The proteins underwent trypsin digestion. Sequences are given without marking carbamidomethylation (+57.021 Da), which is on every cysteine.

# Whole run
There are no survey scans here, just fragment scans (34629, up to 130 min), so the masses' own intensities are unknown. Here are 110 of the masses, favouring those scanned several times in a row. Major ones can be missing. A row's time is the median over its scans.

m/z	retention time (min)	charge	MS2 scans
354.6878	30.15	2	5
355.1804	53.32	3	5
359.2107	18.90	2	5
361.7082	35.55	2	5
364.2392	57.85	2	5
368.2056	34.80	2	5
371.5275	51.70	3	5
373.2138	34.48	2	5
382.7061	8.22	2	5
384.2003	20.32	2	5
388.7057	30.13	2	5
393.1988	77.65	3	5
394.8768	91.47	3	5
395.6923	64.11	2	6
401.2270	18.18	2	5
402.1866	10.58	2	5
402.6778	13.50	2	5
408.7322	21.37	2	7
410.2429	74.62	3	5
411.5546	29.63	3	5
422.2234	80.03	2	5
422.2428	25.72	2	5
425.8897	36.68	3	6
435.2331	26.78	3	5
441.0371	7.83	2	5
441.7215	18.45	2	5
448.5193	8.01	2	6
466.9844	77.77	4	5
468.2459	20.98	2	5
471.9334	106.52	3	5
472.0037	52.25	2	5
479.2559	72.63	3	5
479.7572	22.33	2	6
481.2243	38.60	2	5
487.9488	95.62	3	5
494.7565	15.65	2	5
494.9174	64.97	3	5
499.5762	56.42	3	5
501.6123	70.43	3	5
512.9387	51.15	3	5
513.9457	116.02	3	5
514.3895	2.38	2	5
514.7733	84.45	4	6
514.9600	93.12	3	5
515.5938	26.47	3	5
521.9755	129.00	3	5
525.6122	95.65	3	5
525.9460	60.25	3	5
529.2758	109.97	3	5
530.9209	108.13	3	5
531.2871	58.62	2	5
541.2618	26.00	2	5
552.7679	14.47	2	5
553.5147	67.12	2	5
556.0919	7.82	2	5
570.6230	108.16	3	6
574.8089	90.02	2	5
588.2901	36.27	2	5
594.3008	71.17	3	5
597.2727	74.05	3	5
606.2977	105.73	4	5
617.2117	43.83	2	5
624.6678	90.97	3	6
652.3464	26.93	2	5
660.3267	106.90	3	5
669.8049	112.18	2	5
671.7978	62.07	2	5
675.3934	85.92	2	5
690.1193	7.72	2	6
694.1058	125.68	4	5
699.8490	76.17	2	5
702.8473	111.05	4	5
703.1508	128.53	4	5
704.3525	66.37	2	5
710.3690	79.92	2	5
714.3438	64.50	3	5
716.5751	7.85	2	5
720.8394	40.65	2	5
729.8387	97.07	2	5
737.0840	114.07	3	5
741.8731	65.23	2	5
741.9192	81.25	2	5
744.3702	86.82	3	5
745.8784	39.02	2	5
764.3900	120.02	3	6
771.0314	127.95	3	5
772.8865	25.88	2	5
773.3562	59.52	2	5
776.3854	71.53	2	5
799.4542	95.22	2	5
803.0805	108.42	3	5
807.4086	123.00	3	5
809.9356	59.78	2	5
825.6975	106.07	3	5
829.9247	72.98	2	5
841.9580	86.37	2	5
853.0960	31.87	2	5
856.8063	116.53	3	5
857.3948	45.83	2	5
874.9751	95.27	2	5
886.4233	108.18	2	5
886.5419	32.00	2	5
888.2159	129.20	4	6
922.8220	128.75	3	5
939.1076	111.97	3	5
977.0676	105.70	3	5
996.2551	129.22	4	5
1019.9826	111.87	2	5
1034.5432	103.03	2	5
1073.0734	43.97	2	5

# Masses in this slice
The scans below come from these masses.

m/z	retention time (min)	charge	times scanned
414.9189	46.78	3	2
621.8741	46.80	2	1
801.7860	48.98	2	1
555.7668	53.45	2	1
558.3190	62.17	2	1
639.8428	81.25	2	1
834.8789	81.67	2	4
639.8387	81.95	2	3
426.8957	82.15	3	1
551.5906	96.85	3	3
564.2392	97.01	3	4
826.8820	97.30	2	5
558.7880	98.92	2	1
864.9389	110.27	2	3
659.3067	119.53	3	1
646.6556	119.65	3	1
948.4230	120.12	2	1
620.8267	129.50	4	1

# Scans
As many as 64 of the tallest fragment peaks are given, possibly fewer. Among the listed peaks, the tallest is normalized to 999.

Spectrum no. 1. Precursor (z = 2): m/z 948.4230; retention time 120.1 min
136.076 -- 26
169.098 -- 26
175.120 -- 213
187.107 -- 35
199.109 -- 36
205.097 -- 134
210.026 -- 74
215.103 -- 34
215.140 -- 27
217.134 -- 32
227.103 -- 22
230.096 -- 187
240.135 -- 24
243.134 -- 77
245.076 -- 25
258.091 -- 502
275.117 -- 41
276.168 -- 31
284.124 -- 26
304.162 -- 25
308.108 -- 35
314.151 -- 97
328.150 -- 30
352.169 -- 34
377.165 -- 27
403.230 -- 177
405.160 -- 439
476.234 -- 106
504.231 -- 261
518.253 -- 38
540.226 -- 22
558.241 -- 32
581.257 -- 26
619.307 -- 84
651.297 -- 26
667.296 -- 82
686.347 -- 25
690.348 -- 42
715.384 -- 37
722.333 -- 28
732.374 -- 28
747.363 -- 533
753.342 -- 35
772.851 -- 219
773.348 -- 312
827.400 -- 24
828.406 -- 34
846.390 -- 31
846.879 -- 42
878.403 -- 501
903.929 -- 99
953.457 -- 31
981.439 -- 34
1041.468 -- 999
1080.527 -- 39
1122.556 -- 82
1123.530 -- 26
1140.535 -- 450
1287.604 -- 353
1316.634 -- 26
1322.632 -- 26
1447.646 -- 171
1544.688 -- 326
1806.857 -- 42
Labelled peaks:
m/z 175.120: y1
m/z 304.162: y2
m/z 403.230: y3
m/z 518.253: y4
m/z 619.307: y5
m/z 690.348: y6
m/z 747.363: y7
m/z 878.403: y8
m/z 1041.468: y9
m/z 1140.535: y10
m/z 1287.604: y11
m/z 1447.646: y12
m/z 1544.688: y13
m/z 772.851: y13^2+
m/z 846.390: y14^2+
m/z 205.097: b2
m/z 352.169: b3
m/z 187.107: DV-CO internal
m/z 215.103: DV internal
m/z 230.096: PC-CO internal
m/z 258.091: PC internal
m/z 308.108: CF internal
m/z 405.160: FPC internal
m/z 504.231: PCFV internal
m/z 667.296: PCFVY internal
m/z 136.076: immonium Y
m/z 773.348: y13^2+ isotope
Possible identities:
- FGFPCFVYMGATDVER (prob. 99%)

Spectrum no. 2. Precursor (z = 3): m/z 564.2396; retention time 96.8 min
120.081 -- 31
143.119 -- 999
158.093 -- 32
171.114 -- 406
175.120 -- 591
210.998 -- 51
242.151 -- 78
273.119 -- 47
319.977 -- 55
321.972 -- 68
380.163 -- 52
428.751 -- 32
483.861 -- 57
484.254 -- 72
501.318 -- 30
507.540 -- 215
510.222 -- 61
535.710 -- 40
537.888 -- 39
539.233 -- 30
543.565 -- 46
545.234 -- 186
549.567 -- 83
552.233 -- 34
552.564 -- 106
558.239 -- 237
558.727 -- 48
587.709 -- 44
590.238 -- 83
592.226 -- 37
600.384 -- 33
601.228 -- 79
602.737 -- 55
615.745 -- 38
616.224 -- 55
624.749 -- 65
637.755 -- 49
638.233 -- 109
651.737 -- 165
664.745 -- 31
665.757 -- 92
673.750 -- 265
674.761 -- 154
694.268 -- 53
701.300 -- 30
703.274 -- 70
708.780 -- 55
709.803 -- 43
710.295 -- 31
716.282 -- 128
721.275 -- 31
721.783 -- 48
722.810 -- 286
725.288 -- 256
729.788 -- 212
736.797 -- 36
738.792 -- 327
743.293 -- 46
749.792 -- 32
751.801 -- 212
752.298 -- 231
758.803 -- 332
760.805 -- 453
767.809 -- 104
Labelled peaks: none
Possible identities: none found

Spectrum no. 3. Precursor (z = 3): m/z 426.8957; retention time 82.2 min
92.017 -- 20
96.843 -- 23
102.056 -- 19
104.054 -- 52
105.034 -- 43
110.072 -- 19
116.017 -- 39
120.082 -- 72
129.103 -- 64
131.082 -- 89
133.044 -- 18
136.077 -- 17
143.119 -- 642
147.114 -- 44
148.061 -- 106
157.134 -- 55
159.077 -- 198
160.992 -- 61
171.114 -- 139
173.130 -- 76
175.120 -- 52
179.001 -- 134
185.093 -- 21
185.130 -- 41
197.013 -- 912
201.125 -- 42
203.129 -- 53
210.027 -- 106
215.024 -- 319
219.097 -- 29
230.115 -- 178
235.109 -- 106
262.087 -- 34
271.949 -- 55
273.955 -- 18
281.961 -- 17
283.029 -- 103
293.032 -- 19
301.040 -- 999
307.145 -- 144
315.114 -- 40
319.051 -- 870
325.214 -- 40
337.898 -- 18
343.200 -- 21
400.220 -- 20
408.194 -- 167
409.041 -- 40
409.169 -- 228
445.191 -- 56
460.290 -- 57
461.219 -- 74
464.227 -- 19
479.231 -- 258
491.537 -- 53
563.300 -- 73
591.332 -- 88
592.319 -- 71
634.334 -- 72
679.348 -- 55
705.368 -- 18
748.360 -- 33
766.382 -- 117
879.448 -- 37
Labelled peaks:
m/z 147.114: y1
m/z 307.145: y2
m/z 408.194: y3
m/z 479.231: y4
m/z 592.319: y5
m/z 679.348: y6
m/z 766.382: y7
m/z 171.114: b2
m/z 400.220: b5
m/z 129.103: y1-H2O
m/z 461.219: y4-H2O
m/z 143.119: a2
m/z 230.115: SAA internal
m/z 343.200: ISAA internal
m/z 133.044: immonium C(cam)
Possible identities:
- GISAALSSIATCK (prob. 99%)

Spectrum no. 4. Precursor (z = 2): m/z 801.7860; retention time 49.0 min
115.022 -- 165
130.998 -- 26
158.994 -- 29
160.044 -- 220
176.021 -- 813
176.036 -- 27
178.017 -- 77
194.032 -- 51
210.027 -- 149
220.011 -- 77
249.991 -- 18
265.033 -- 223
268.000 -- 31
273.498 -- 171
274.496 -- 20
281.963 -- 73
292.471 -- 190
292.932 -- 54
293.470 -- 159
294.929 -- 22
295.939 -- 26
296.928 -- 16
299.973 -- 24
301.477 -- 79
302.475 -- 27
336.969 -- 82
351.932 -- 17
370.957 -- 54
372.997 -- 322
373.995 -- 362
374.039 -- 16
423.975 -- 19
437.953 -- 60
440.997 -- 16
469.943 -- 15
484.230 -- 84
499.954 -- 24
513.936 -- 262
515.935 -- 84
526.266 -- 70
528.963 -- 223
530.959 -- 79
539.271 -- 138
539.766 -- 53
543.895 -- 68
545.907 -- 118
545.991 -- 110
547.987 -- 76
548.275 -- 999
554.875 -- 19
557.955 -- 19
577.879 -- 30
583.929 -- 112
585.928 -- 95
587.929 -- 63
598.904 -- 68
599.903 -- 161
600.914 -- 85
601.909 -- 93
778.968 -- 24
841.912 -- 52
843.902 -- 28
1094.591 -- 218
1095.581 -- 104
Labelled peaks: none
Possible identities: no reliable match

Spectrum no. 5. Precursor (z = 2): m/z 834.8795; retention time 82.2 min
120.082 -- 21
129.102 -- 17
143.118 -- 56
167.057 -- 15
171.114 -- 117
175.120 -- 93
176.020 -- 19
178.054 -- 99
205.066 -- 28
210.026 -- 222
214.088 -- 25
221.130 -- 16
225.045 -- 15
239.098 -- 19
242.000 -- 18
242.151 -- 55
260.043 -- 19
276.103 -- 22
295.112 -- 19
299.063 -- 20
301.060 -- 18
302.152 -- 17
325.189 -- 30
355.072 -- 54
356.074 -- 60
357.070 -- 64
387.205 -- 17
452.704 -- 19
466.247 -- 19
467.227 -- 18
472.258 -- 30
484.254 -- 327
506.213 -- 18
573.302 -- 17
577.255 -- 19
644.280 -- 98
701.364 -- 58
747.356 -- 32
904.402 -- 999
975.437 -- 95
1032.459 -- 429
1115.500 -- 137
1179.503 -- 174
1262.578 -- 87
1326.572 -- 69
Labelled peaks:
m/z 175.120: y1
m/z 387.205: y3
m/z 484.254: y4
m/z 644.280: y5
m/z 904.402: y7
m/z 452.704: y7^2+
m/z 975.437: y8
m/z 1032.459: y9
m/z 1179.503: y10
m/z 1326.572: y11
m/z 171.114: b2
m/z 242.151: b3
m/z 466.247: y4-H2O
m/z 467.227: y4-NH3
m/z 1115.500: y10-CH4SO
m/z 325.189: b4-H2O
m/z 472.258: b5-H2O
m/z 573.302: b6-CH4SO
m/z 701.364: b8-CH4SO
m/z 747.356: b8-H2O
m/z 143.118: a2
m/z 205.066: M(+15.99)G internal
m/z 276.103: M(+15.99)GA internal
m/z 295.112: FM(+15.99) internal
m/z 120.082: immonium F
Possible identities:
- GLATFM(+15.99)GAPYCPPDR (prob. 99%)

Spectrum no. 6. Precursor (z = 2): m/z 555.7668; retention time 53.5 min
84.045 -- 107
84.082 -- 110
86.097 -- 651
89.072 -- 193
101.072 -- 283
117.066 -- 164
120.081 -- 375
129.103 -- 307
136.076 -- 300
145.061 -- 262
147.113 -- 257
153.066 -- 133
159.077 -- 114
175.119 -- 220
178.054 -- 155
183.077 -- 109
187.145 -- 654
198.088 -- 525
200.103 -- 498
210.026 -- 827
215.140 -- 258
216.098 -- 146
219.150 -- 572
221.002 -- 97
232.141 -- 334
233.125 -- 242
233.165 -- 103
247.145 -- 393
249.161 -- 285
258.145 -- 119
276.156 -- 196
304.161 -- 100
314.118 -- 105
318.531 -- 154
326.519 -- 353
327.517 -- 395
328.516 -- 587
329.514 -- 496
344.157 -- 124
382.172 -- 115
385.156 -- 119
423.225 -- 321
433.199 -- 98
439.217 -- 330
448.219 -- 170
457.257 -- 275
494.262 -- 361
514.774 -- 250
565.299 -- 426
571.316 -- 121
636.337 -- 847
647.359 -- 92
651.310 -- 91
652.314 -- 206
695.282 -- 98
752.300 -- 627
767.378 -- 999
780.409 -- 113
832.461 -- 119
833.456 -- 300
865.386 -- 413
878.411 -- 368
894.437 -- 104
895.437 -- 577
Labelled peaks:
m/z 147.113: y1
m/z 276.156: y2
m/z 423.225: y3
m/z 494.262: y4
m/z 565.299: y5
m/z 636.337: y6
m/z 767.378: y7
m/z 895.437: y8
m/z 448.219: y8^2+
m/z 145.061: b2
m/z 216.098: b3
m/z 344.157: b4
m/z 129.103: y1-H2O
m/z 258.145: y2-H2O
m/z 878.411: y8-NH3
m/z 439.217: y8-H2O^2+
m/z 198.088: b3-H2O
m/z 117.066: a2
m/z 84.045: immonium E-H2O
m/z 84.082: immonium K-NH3
m/z 101.072: immonium Q
m/z 120.081: immonium F
Possible identities:
- GSAQMAAAFEK (prob. 99%)

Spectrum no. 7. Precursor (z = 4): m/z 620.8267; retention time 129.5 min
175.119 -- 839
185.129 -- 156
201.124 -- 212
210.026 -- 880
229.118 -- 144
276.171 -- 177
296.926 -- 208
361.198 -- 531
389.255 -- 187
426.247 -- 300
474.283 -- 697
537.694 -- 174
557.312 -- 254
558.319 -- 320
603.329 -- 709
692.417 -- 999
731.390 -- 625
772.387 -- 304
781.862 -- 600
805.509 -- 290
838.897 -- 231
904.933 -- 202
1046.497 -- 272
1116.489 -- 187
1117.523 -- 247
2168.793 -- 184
Labelled peaks:
m/z 175.119: y1
m/z 361.198: y2
m/z 474.283: y3
m/z 603.329: y4
m/z 731.390: y6
m/z 1046.497: y9
m/z 1117.523: y10
m/z 781.862: y14^2+
m/z 276.171: b2
m/z 389.255: b3
m/z 692.417: b6
m/z 805.509: b7
m/z 201.124: LD-CO internal
m/z 229.118: LD internal
Possible identities:
- FKIFGVLLDSDKAADEGAEIWR (prob. 99%)

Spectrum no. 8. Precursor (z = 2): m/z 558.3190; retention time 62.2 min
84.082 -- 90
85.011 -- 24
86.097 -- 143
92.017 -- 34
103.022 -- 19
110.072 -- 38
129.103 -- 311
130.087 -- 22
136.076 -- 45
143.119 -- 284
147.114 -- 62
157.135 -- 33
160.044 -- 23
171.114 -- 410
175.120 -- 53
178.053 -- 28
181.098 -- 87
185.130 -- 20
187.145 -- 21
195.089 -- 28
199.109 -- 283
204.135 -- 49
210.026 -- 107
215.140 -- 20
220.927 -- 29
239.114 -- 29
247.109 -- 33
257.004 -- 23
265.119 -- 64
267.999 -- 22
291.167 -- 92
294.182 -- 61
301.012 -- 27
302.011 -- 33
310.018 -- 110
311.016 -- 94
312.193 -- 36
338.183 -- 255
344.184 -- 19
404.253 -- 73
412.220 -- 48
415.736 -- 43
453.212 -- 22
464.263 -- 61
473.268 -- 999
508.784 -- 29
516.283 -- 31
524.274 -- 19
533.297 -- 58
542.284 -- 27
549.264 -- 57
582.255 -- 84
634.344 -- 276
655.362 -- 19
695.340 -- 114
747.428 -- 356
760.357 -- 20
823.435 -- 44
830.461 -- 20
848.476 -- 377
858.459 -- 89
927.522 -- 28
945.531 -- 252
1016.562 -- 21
Labelled peaks:
m/z 147.114: y1
m/z 204.135: y2
m/z 291.167: y3
m/z 404.253: y4
m/z 533.297: y5
m/z 634.344: y6
m/z 747.428: y7
m/z 848.476: y8
m/z 945.531: y9
m/z 473.268: y9^2+
m/z 1016.562: y10
m/z 508.784: y10^2+
m/z 171.114: b2
m/z 129.103: y1-H2O
m/z 130.087: y1-NH3
m/z 830.461: y8-H2O
m/z 415.736: y8-H2O^2+
m/z 927.522: y9-H2O
m/z 464.263: y9-H2O^2+
m/z 143.119: a2
m/z 181.098: PT-H2O internal
m/z 187.145: TI-CO internal
m/z 199.109: PT internal
m/z 215.140: TI internal
m/z 294.182: PTI-H2O internal
m/z 312.193: PTI internal
m/z 344.184: ITE internal
m/z 542.284: PTITE internal
m/z 84.082: immonium K-NH3
m/z 86.097: immonium L/I
Possible identities:
- VAPTITELSGK (prob. 99%)

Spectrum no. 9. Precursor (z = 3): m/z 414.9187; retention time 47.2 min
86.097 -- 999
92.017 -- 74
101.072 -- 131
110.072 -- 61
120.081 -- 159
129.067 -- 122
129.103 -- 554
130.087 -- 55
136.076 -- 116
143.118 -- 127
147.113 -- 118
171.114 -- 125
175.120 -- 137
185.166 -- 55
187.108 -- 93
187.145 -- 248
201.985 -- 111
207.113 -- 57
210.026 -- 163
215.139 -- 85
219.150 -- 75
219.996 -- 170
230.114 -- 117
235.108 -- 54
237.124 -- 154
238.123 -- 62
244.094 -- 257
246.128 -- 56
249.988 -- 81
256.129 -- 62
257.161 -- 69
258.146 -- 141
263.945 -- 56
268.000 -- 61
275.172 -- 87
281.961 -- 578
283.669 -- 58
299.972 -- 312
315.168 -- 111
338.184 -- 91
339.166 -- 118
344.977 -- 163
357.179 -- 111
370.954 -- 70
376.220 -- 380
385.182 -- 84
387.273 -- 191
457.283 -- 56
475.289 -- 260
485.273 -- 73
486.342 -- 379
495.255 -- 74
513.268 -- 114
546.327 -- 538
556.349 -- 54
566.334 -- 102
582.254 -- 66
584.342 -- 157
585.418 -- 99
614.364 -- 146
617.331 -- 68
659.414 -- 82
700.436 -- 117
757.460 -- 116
Labelled peaks:
m/z 147.113: y1
m/z 275.172: y2
m/z 376.220: y3
m/z 475.289: y4
m/z 546.327: y5
m/z 659.414: y6
m/z 584.342: b6
m/z 129.103: y1-H2O
m/z 130.087: y1-NH3
m/z 257.161: y2-H2O
m/z 258.146: y2-NH3
m/z 457.283: y4-H2O
m/z 566.334: b6-H2O
m/z 283.669: b6-H2O^2+
m/z 556.349: a6
m/z 256.129: PSA internal
m/z 357.179: PSAT internal
m/z 86.097: immonium L/I
m/z 101.072: immonium Q
Possible identities:
- VKPSATIAVTQK (prob. 99%)

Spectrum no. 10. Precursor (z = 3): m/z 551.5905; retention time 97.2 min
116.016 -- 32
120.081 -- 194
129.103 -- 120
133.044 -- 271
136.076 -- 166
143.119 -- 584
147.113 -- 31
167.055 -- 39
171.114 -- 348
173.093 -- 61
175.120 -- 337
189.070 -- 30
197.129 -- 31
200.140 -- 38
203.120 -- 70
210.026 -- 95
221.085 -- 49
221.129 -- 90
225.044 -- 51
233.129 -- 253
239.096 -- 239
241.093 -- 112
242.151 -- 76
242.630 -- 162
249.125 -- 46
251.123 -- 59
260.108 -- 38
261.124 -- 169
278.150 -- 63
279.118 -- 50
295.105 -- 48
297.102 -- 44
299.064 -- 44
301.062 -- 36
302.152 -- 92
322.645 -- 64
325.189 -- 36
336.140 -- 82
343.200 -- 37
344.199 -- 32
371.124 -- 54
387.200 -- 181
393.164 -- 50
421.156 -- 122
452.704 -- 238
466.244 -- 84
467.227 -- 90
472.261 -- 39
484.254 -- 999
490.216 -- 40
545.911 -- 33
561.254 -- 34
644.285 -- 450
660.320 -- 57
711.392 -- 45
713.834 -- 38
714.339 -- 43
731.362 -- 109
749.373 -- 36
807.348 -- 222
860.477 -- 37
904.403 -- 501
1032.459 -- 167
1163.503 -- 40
Against scan 5, the neutral mass is about 15.99 Da lighter. The peaks in common include that scan's b3, y1, y3, y4, y5, y7, y7^2+ and y9. Moved by the same mass: that scan's y10 to 1163.503.
Labelled peaks:
m/z 175.120: y1
m/z 387.200: y3
m/z 484.254: y4
m/z 242.630: y4^2+
m/z 644.285: y5
m/z 322.645: y5^2+
m/z 807.348: y6
m/z 904.403: y7
m/z 452.704: y7^2+
m/z 1032.459: y9
m/z 1163.503: y10
m/z 171.114: b2
m/z 242.151: b3
m/z 343.200: b4
m/z 749.373: b8
m/z 466.244: y4-H2O
m/z 467.227: y4-NH3
m/z 325.189: b4-H2O
m/z 472.261: b5-H2O
m/z 660.320: b7-H2O
m/z 731.362: b8-H2O
m/z 143.119: a2
m/z 545.911: prec-NH3^3+
m/z 173.093: AT internal
m/z 189.070: MG internal
m/z 221.129: TF-CO internal
m/z 233.129: PY-CO internal
m/z 249.125: TF internal
m/z 251.123: FM-CO internal
m/z 260.108: MGA internal
m/z 261.124: PY internal
m/z 279.118: FM internal
m/z 336.140: FMG internal
m/z 421.156: PYC internal
m/z 120.081: immonium F
m/z 133.044: immonium C(cam)
m/z 136.076: immonium Y
Possible identities:
- GLATFMGAPYCPPDR (prob. 99%)

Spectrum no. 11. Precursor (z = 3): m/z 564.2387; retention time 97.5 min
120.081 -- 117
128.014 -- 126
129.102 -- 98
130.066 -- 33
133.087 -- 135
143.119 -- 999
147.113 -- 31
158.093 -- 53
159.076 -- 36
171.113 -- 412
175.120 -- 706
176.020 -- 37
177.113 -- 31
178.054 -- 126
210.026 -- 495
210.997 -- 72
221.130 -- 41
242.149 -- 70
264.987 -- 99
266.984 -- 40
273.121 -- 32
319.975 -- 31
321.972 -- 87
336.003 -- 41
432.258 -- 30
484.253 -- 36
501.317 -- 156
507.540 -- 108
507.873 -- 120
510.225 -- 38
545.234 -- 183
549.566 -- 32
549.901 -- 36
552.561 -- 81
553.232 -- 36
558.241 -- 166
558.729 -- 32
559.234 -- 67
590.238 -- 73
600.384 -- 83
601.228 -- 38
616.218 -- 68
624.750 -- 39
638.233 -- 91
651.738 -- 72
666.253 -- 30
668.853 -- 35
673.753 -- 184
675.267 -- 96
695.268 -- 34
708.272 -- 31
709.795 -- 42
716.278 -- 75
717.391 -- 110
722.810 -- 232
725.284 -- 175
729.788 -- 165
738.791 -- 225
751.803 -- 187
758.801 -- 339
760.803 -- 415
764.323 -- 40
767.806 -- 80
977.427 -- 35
Labelled peaks: none
Possible identities: unassigned

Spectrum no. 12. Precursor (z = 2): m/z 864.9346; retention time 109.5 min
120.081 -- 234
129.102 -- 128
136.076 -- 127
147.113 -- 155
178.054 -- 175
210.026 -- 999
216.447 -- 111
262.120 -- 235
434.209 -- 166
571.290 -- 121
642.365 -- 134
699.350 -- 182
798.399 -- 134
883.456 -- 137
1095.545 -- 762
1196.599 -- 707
Labelled peaks:
m/z 147.113: y1
m/z 571.290: y4
m/z 699.350: y6
m/z 883.456: y8
m/z 1095.545: y10
m/z 1196.599: y11
m/z 434.209: b4
m/z 129.102: y1-H2O
m/z 262.120: FN internal
m/z 120.081: immonium F
m/z 136.076: immonium Y
Possible identities:
- ATFNVTPDLAGAYFNK (prob. 90%)

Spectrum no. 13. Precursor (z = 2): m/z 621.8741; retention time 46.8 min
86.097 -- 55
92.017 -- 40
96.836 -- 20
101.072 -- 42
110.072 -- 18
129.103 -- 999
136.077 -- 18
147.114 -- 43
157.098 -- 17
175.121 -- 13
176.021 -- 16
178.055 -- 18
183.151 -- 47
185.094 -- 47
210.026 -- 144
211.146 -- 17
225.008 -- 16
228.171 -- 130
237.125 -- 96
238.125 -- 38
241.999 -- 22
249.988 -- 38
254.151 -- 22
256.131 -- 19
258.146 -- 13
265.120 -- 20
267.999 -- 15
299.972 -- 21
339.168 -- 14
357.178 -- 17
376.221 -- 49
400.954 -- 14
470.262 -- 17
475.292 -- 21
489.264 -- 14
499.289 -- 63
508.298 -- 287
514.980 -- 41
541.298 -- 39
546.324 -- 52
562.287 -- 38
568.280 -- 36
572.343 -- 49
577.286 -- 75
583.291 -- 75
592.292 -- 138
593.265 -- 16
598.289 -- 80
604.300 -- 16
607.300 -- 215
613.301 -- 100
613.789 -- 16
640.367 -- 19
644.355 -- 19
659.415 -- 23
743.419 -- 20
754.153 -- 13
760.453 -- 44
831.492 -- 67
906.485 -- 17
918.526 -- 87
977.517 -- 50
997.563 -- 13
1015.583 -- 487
Same neutral mass as scan 9, at another charge and at about the same time. Shared peaks include scan 9's y1, y3, y4, y5 and y6.
Labelled peaks:
m/z 147.114: y1
m/z 376.221: y3
m/z 475.292: y4
m/z 546.324: y5
m/z 659.415: y6
m/z 760.453: y7
m/z 831.492: y8
m/z 918.526: y9
m/z 1015.583: y10
m/z 508.298: y10^2+
m/z 572.343: y11^2+
m/z 228.171: b2
m/z 129.103: y1-H2O
m/z 258.146: y2-NH3
m/z 743.419: y7-NH3
m/z 997.563: y10-H2O
m/z 499.289: y10-H2O^2+
m/z 211.146: b2-NH3
m/z 256.131: PSA internal
m/z 357.178: PSAT internal
m/z 470.262: PSATI internal
m/z 541.298: PSATIA internal
m/z 86.097: immonium L/I
m/z 101.072: immonium Q
Possible identities:
- VKPSATIAVTQK (prob. 99%)

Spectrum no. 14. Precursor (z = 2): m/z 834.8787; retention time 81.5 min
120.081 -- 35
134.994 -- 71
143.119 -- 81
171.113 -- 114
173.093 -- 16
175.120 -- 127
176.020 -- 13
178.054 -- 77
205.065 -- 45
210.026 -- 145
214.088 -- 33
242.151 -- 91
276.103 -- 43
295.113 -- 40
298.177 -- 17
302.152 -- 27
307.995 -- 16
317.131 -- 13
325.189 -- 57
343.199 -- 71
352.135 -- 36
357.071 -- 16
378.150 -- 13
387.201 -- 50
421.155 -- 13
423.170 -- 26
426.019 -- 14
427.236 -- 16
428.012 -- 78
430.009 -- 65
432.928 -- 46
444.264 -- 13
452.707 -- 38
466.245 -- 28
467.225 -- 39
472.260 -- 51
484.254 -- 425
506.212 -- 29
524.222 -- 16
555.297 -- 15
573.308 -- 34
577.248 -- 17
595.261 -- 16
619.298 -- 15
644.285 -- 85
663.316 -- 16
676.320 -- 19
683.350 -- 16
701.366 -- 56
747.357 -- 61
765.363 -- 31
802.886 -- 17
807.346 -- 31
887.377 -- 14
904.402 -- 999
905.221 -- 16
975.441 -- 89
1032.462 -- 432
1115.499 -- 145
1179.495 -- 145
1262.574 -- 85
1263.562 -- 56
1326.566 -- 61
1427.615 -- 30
The same precursor as scan 5. Recurring here: scan 5's y4, y5, y7, y7^2+, y8, y9, y10 and y11.
Labelled peaks:
m/z 175.120: y1
m/z 387.201: y3
m/z 484.254: y4
m/z 644.285: y5
m/z 807.346: y6
m/z 904.402: y7
m/z 452.707: y7^2+
m/z 975.441: y8
m/z 1032.462: y9
m/z 1179.495: y10
m/z 1326.566: y11
m/z 1427.615: y12
m/z 171.113: b2
m/z 242.151: b3
m/z 343.199: b4
m/z 765.363: b8
m/z 466.245: y4-H2O
m/z 467.225: y4-NH3
m/z 887.377: y7-NH3
m/z 1115.499: y10-CH4SO
m/z 1262.574: y11-CH4SO
m/z 325.189: b4-H2O
m/z 472.260: b5-H2O
m/z 573.308: b6-CH4SO
m/z 619.298: b6-H2O
m/z 676.320: b7-H2O
m/z 701.366: b8-CH4SO
m/z 747.357: b8-H2O
m/z 143.119: a2
m/z 802.886: prec-CH4SO^2+
m/z 173.093: AT internal
m/z 205.065: M(+15.99)G internal
m/z 276.103: M(+15.99)GA internal
m/z 295.113: FM(+15.99) internal
m/z 352.135: FM(+15.99)G internal
m/z 421.155: PYC internal
m/z 423.170: FM(+15.99)GA internal
m/z 120.081: immonium F
Possible identities:
- GLATFM(+15.99)GAPYCPPDR (prob. 99%)

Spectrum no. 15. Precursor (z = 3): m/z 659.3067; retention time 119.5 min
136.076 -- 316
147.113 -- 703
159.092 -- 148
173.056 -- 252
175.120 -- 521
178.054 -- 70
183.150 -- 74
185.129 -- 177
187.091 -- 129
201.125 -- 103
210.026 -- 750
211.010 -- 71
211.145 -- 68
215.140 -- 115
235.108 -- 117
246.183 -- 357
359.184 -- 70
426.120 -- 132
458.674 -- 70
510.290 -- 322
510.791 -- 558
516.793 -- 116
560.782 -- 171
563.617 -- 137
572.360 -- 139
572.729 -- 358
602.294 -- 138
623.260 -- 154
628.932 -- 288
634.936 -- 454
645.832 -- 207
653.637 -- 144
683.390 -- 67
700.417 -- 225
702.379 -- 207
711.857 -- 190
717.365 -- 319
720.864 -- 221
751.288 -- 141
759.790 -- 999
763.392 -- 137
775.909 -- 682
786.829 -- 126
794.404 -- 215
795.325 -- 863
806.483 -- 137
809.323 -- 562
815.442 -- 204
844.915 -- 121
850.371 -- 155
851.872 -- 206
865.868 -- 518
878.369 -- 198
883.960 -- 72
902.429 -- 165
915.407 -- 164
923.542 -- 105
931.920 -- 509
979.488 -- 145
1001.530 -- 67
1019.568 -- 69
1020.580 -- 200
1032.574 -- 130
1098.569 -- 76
Labelled peaks:
m/z 147.113: y1
m/z 246.183: y2
m/z 806.483: y7
m/z 1032.574: y9
m/z 516.793: y9^2+
m/z 720.864: y13^2+
m/z 794.404: y14^2+
m/z 844.915: y15^2+
m/z 563.617: y15^3+
m/z 902.429: y16^2+
m/z 173.056: b2
m/z 711.857: y13-H2O^2+
m/z 653.637: prec-NH3^3+
Possible identities:
- GDDTFEAGIPESFNVLVK + a potassium ion in place of a proton (+37.956 Da) (site open) (prob. 40%)

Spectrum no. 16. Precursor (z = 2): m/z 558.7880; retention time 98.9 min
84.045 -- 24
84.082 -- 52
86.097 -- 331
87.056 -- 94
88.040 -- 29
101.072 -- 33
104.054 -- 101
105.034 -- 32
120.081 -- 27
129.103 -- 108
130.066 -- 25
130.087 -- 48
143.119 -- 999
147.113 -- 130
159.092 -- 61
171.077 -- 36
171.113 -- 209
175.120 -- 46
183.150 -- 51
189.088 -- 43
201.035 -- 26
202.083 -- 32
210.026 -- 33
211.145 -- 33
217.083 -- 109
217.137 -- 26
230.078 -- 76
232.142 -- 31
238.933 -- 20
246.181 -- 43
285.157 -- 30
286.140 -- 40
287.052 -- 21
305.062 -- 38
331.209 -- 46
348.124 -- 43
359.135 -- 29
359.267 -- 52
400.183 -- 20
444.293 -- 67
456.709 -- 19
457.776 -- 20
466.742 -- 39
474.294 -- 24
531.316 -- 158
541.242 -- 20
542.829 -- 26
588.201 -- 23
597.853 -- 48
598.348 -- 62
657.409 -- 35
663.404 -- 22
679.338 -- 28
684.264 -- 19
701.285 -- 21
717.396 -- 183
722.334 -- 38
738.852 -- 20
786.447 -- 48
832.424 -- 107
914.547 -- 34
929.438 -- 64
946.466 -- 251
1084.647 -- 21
Labelled peaks:
m/z 147.113: y1
m/z 246.181: y2
m/z 359.267: y3
m/z 474.294: y4
m/z 531.316: y5
m/z 717.396: y6
m/z 832.424: y7
m/z 946.466: y8
m/z 171.113: b2
m/z 285.157: b3
m/z 400.183: b4
m/z 129.103: y1-H2O
m/z 130.087: y1-NH3
m/z 929.438: y8-NH3
m/z 143.119: a2
m/z 202.083: ND-CO internal
m/z 230.078: ND internal
m/z 286.140: GDL internal
m/z 359.135: DWG internal
m/z 84.082: immonium K-NH3
m/z 86.097: immonium L/I
m/z 87.056: immonium N
m/z 88.040: immonium D
m/z 159.092: immonium W
Possible identities:
- GINDWGDLVK (prob. 99%)
Another precursor seems to contribute: TDMLQGLKENVIVGR (3+, m/z 558.31): y1 175.120, b2 217.083, y2 232.142, y3 331.209, b3 348.124, y4 444.293, y6 657.409, y7 786.447, y8 914.547, y10 1084.647

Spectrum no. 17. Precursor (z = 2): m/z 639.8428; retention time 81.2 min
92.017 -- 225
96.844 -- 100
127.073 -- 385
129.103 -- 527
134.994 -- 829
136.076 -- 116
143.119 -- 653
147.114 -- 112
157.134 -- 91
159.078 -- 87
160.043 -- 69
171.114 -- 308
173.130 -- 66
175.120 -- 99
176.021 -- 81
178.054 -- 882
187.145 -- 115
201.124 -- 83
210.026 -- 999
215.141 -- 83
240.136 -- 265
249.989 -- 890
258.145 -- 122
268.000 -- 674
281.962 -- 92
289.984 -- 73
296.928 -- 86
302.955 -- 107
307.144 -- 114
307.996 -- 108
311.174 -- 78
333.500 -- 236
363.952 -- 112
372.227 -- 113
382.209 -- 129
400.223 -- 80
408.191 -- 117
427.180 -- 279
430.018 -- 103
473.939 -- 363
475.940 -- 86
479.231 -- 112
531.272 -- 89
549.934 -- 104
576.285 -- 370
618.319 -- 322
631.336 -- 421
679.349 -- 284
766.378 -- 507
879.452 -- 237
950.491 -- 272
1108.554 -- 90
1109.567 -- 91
The same neutral mass as scan 3, at another charge. Shared peaks include scan 3's b2, b5, y1, y2, y3, y4, y6 and y7.
Labelled peaks:
m/z 147.114: y1
m/z 307.144: y2
m/z 408.191: y3
m/z 479.231: y4
m/z 679.349: y6
m/z 766.378: y7
m/z 879.452: y8
m/z 950.491: y9
m/z 1108.554: y11
m/z 171.114: b2
m/z 258.145: b3
m/z 400.223: b5
m/z 129.103: y1-H2O
m/z 240.136: b3-H2O
m/z 311.174: b4-H2O
m/z 382.209: b5-H2O
m/z 143.119: a2
m/z 372.227: a5
m/z 631.336: prec-NH3^2+
m/z 1109.567: y11 isotope
Possible identities:
- GISAALSSIATCK (prob. 99%)

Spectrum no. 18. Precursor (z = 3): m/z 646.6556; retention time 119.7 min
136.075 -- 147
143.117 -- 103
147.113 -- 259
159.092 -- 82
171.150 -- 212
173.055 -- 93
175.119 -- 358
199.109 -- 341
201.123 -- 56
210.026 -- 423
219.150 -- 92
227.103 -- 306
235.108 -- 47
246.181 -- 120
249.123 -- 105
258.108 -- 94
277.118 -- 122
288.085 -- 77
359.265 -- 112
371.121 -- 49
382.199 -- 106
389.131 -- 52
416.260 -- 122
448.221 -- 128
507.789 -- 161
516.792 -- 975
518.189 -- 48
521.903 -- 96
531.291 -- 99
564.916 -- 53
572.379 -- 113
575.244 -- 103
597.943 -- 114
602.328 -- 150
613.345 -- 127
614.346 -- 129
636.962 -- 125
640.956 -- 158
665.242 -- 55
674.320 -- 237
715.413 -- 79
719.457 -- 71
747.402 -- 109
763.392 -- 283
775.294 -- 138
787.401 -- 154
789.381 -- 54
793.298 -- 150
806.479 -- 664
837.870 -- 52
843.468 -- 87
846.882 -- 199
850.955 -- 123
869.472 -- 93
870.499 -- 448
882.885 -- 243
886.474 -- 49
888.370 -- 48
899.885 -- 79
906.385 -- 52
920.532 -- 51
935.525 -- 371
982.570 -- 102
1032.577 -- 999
Labelled peaks:
m/z 147.113: y1
m/z 246.181: y2
m/z 359.265: y3
m/z 572.379: y5
m/z 806.479: y7
m/z 935.525: y8
m/z 1032.577: y9
m/z 516.792: y9^2+
m/z 173.055: b2
m/z 288.085: b3
m/z 389.131: b4
m/z 665.242: b6
m/z 793.298: b8
m/z 906.385: b9
m/z 507.789: y9-H2O^2+
m/z 371.121: b4-H2O
m/z 518.189: b5-H2O
m/z 775.294: b8-H2O
m/z 888.370: b9-H2O
m/z 199.109: PE-CO internal
m/z 227.103: PE internal
m/z 235.108: SF internal
m/z 249.123: TF internal
m/z 258.108: EAG internal
m/z 277.118: FE internal
m/z 448.221: SFNV internal
m/z 575.244: PESFN internal
m/z 674.320: PESFNV internal
Possible identities:
- GDDTFEAGIPESFNVLVK (prob. 99%)

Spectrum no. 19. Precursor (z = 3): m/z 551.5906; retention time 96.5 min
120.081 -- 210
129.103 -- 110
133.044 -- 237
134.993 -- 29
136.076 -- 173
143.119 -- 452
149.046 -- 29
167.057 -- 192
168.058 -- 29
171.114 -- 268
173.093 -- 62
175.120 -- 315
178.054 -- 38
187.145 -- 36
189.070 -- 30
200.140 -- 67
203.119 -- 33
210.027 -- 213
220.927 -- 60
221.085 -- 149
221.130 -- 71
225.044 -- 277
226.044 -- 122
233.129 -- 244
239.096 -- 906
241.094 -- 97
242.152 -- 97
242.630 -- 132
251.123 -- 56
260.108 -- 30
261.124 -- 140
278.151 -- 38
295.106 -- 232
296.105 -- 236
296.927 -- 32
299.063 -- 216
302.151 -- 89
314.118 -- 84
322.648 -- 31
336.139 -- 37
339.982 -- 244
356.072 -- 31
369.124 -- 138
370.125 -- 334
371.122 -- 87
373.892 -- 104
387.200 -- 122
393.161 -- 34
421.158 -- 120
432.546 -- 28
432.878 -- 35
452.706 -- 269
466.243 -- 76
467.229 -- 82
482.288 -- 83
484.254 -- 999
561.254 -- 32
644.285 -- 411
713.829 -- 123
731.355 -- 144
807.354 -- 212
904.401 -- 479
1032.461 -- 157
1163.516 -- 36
Same precursor as scan 10. The peaks in common include scan 10's y4, y4^2+, y5, y5^2+, y6, y7, y7^2+ and y9.
Labelled peaks:
m/z 175.120: y1
m/z 387.200: y3
m/z 484.254: y4
m/z 242.630: y4^2+
m/z 644.285: y5
m/z 322.648: y5^2+
m/z 807.354: y6
m/z 904.401: y7
m/z 452.706: y7^2+
m/z 1032.461: y9
m/z 171.114: b2
m/z 242.152: b3
m/z 466.243: y4-H2O
m/z 467.229: y4-NH3
m/z 731.355: b8-H2O
m/z 143.119: a2
m/z 173.093: AT internal
m/z 189.070: MG internal
m/z 233.129: PY-CO internal
m/z 260.108: MGA internal
m/z 261.124: PY internal
m/z 336.139: FMG internal
m/z 421.158: PYC internal
m/z 120.081: immonium F
m/z 133.044: immonium C(cam)
m/z 136.076: immonium Y
Possible identities:
- GLATFMGAPYCPPDR (prob. 99%)

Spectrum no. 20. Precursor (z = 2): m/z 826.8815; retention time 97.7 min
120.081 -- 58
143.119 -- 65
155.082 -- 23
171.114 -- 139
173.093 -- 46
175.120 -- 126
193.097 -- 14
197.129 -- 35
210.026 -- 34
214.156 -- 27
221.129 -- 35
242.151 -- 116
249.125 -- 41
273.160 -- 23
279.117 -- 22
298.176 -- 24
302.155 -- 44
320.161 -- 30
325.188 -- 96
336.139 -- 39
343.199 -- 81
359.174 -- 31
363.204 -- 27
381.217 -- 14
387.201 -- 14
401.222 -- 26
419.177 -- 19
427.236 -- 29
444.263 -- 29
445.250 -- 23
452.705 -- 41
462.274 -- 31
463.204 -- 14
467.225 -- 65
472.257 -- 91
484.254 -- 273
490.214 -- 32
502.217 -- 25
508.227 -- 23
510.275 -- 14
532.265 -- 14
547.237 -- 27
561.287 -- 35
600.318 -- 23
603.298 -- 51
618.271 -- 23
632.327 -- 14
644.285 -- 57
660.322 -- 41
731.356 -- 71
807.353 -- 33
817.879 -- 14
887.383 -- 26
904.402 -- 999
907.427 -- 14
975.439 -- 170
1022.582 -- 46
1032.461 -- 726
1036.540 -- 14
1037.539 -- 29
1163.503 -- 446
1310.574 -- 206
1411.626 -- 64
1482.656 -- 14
The same neutral mass as scan 10, in a different charge state and at about the same time. Shared peaks include that scan's y3, y4, y5, y6, y7, y7^2+, y9 and y10.
Labelled peaks:
m/z 175.120: y1
m/z 387.201: y3
m/z 484.254: y4
m/z 644.285: y5
m/z 807.353: y6
m/z 904.402: y7
m/z 452.705: y7^2+
m/z 975.439: y8
m/z 1032.461: y9
m/z 1163.503: y10
m/z 1310.574: y11
m/z 1411.626: y12
m/z 1482.656: y13
m/z 171.114: b2
m/z 242.151: b3
m/z 343.199: b4
m/z 467.225: y4-NH3
m/z 887.383: y7-NH3
m/z 325.188: b4-H2O
m/z 472.257: b5-H2O
m/z 603.298: b6-H2O
m/z 660.322: b7-H2O
m/z 731.356: b8-H2O
m/z 143.119: a2
m/z 214.156: a3
m/z 817.879: prec-H2O^2+
m/z 155.082: AT-H2O internal
m/z 173.093: AT internal
m/z 221.129: TF-CO internal
m/z 249.125: TF internal
m/z 279.117: FM internal
m/z 320.161: ATF internal
m/z 336.139: FMG internal
m/z 120.081: immonium F
Possible identities:
- GLATFMGAPYCPPDR (prob. 99%)

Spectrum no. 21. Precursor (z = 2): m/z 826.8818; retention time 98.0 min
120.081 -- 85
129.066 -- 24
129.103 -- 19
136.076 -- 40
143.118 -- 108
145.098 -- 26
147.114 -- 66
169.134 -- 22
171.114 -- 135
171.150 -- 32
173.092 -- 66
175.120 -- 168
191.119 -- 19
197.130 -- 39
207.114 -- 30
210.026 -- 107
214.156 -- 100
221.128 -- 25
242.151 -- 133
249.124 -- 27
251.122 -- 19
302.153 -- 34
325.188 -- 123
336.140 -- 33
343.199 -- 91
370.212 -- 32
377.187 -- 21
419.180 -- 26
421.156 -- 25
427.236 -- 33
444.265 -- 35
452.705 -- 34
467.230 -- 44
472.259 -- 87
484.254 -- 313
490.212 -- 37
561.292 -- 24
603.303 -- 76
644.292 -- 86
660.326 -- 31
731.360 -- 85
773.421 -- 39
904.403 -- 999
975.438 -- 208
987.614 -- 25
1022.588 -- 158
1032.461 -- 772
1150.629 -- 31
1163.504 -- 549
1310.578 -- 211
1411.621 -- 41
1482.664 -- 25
The same precursor as scan 20 and at about the same time. Recurring here: that scan's y7, y7^2+, y8, y9, y10, y11, y12 and y13.
Labelled peaks:
m/z 175.120: y1
m/z 484.254: y4
m/z 644.292: y5
m/z 904.403: y7
m/z 452.705: y7^2+
m/z 975.438: y8
m/z 1032.461: y9
m/z 1163.504: y10
m/z 1310.578: y11
m/z 1411.621: y12
m/z 1482.664: y13
m/z 171.114: b2
m/z 242.151: b3
m/z 343.199: b4
m/z 467.230: y4-NH3
m/z 325.188: b4-H2O
m/z 472.259: b5-H2O
m/z 603.303: b6-H2O
m/z 660.326: b7-H2O
m/z 731.360: b8-H2O
m/z 143.118: a2
m/z 214.156: a3
m/z 129.066: GA internal
m/z 145.098: AT-CO internal
m/z 173.092: AT internal
m/z 221.128: TF-CO internal
m/z 249.124: TF internal
m/z 336.140: FMG internal
m/z 421.156: PYC internal
m/z 120.081: immonium F
m/z 136.076: immonium Y
Possible identities:
- GLATFMGAPYCPPDR (prob. 99%)

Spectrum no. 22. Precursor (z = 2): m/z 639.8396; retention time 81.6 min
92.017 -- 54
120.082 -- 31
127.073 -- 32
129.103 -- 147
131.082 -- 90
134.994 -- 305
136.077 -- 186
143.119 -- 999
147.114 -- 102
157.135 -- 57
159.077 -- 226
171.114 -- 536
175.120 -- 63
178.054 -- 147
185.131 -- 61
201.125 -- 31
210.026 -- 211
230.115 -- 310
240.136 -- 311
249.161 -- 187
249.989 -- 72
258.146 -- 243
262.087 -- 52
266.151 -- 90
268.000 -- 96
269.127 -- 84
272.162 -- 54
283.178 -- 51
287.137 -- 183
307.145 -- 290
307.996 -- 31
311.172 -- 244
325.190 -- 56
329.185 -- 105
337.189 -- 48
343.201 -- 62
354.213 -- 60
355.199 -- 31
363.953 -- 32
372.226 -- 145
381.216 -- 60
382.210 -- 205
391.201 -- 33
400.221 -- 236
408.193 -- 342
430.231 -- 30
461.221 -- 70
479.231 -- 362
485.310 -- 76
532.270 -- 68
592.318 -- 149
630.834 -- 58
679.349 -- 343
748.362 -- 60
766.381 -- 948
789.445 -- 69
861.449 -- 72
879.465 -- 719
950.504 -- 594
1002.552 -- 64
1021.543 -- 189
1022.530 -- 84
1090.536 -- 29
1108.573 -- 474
Same neutral mass as scan 3, in a different charge state. The peaks in common include that scan's b5, y1, y2, y3, y4, y5, y6 and y7.
Labelled peaks:
m/z 147.114: y1
m/z 307.145: y2
m/z 408.193: y3
m/z 479.231: y4
m/z 592.318: y5
m/z 679.349: y6
m/z 766.381: y7
m/z 879.465: y8
m/z 950.504: y9
m/z 1021.543: y10
m/z 1108.573: y11
m/z 171.114: b2
m/z 258.146: b3
m/z 329.185: b4
m/z 400.221: b5
m/z 129.103: y1-H2O
m/z 461.221: y4-H2O
m/z 861.449: y8-H2O
m/z 240.136: b3-H2O
m/z 311.172: b4-H2O
m/z 382.210: b5-H2O
m/z 143.119: a2
m/z 372.226: a5
m/z 630.834: prec-H2O^2+
m/z 131.082: SA-CO internal
m/z 157.135: AL-CO internal
m/z 159.077: SA internal
m/z 185.131: AL internal
m/z 201.125: IS internal
m/z 230.115: SAA internal
m/z 262.087: TC internal
m/z 272.162: ISA internal
m/z 343.201: ISAA internal
Possible identities:
- GISAALSSIATCK (prob. 99%)

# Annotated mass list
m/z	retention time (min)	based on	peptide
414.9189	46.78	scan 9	VKPSATIAVTQK
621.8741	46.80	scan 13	VKPSATIAVTQK
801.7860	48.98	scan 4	unknown
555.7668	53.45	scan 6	GSAQMAAAFEK
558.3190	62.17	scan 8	VAPTITELSGK
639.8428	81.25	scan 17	GISAALSSIATCK
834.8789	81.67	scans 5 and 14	GLATFM(+15.99)GAPYCPPDR
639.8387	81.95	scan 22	GISAALSSIATCK
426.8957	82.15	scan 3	GISAALSSIATCK
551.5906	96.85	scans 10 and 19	GLATFMGAPYCPPDR
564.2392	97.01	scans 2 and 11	unknown
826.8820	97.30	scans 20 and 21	GLATFMGAPYCPPDR
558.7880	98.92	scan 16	GINDWGDLVK
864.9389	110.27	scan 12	ATFNVTPDLAGAYFNK
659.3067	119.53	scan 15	GDDTFEAGIPESFNVLVK + a potassium ion in place of a proton (+37.956 Da) (site open) (only a guess)
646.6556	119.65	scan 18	GDDTFEAGIPESFNVLVK
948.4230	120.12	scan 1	FGFPCFVYMGATDVER
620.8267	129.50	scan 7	FKIFGVLLDSDKAADEGAEIWR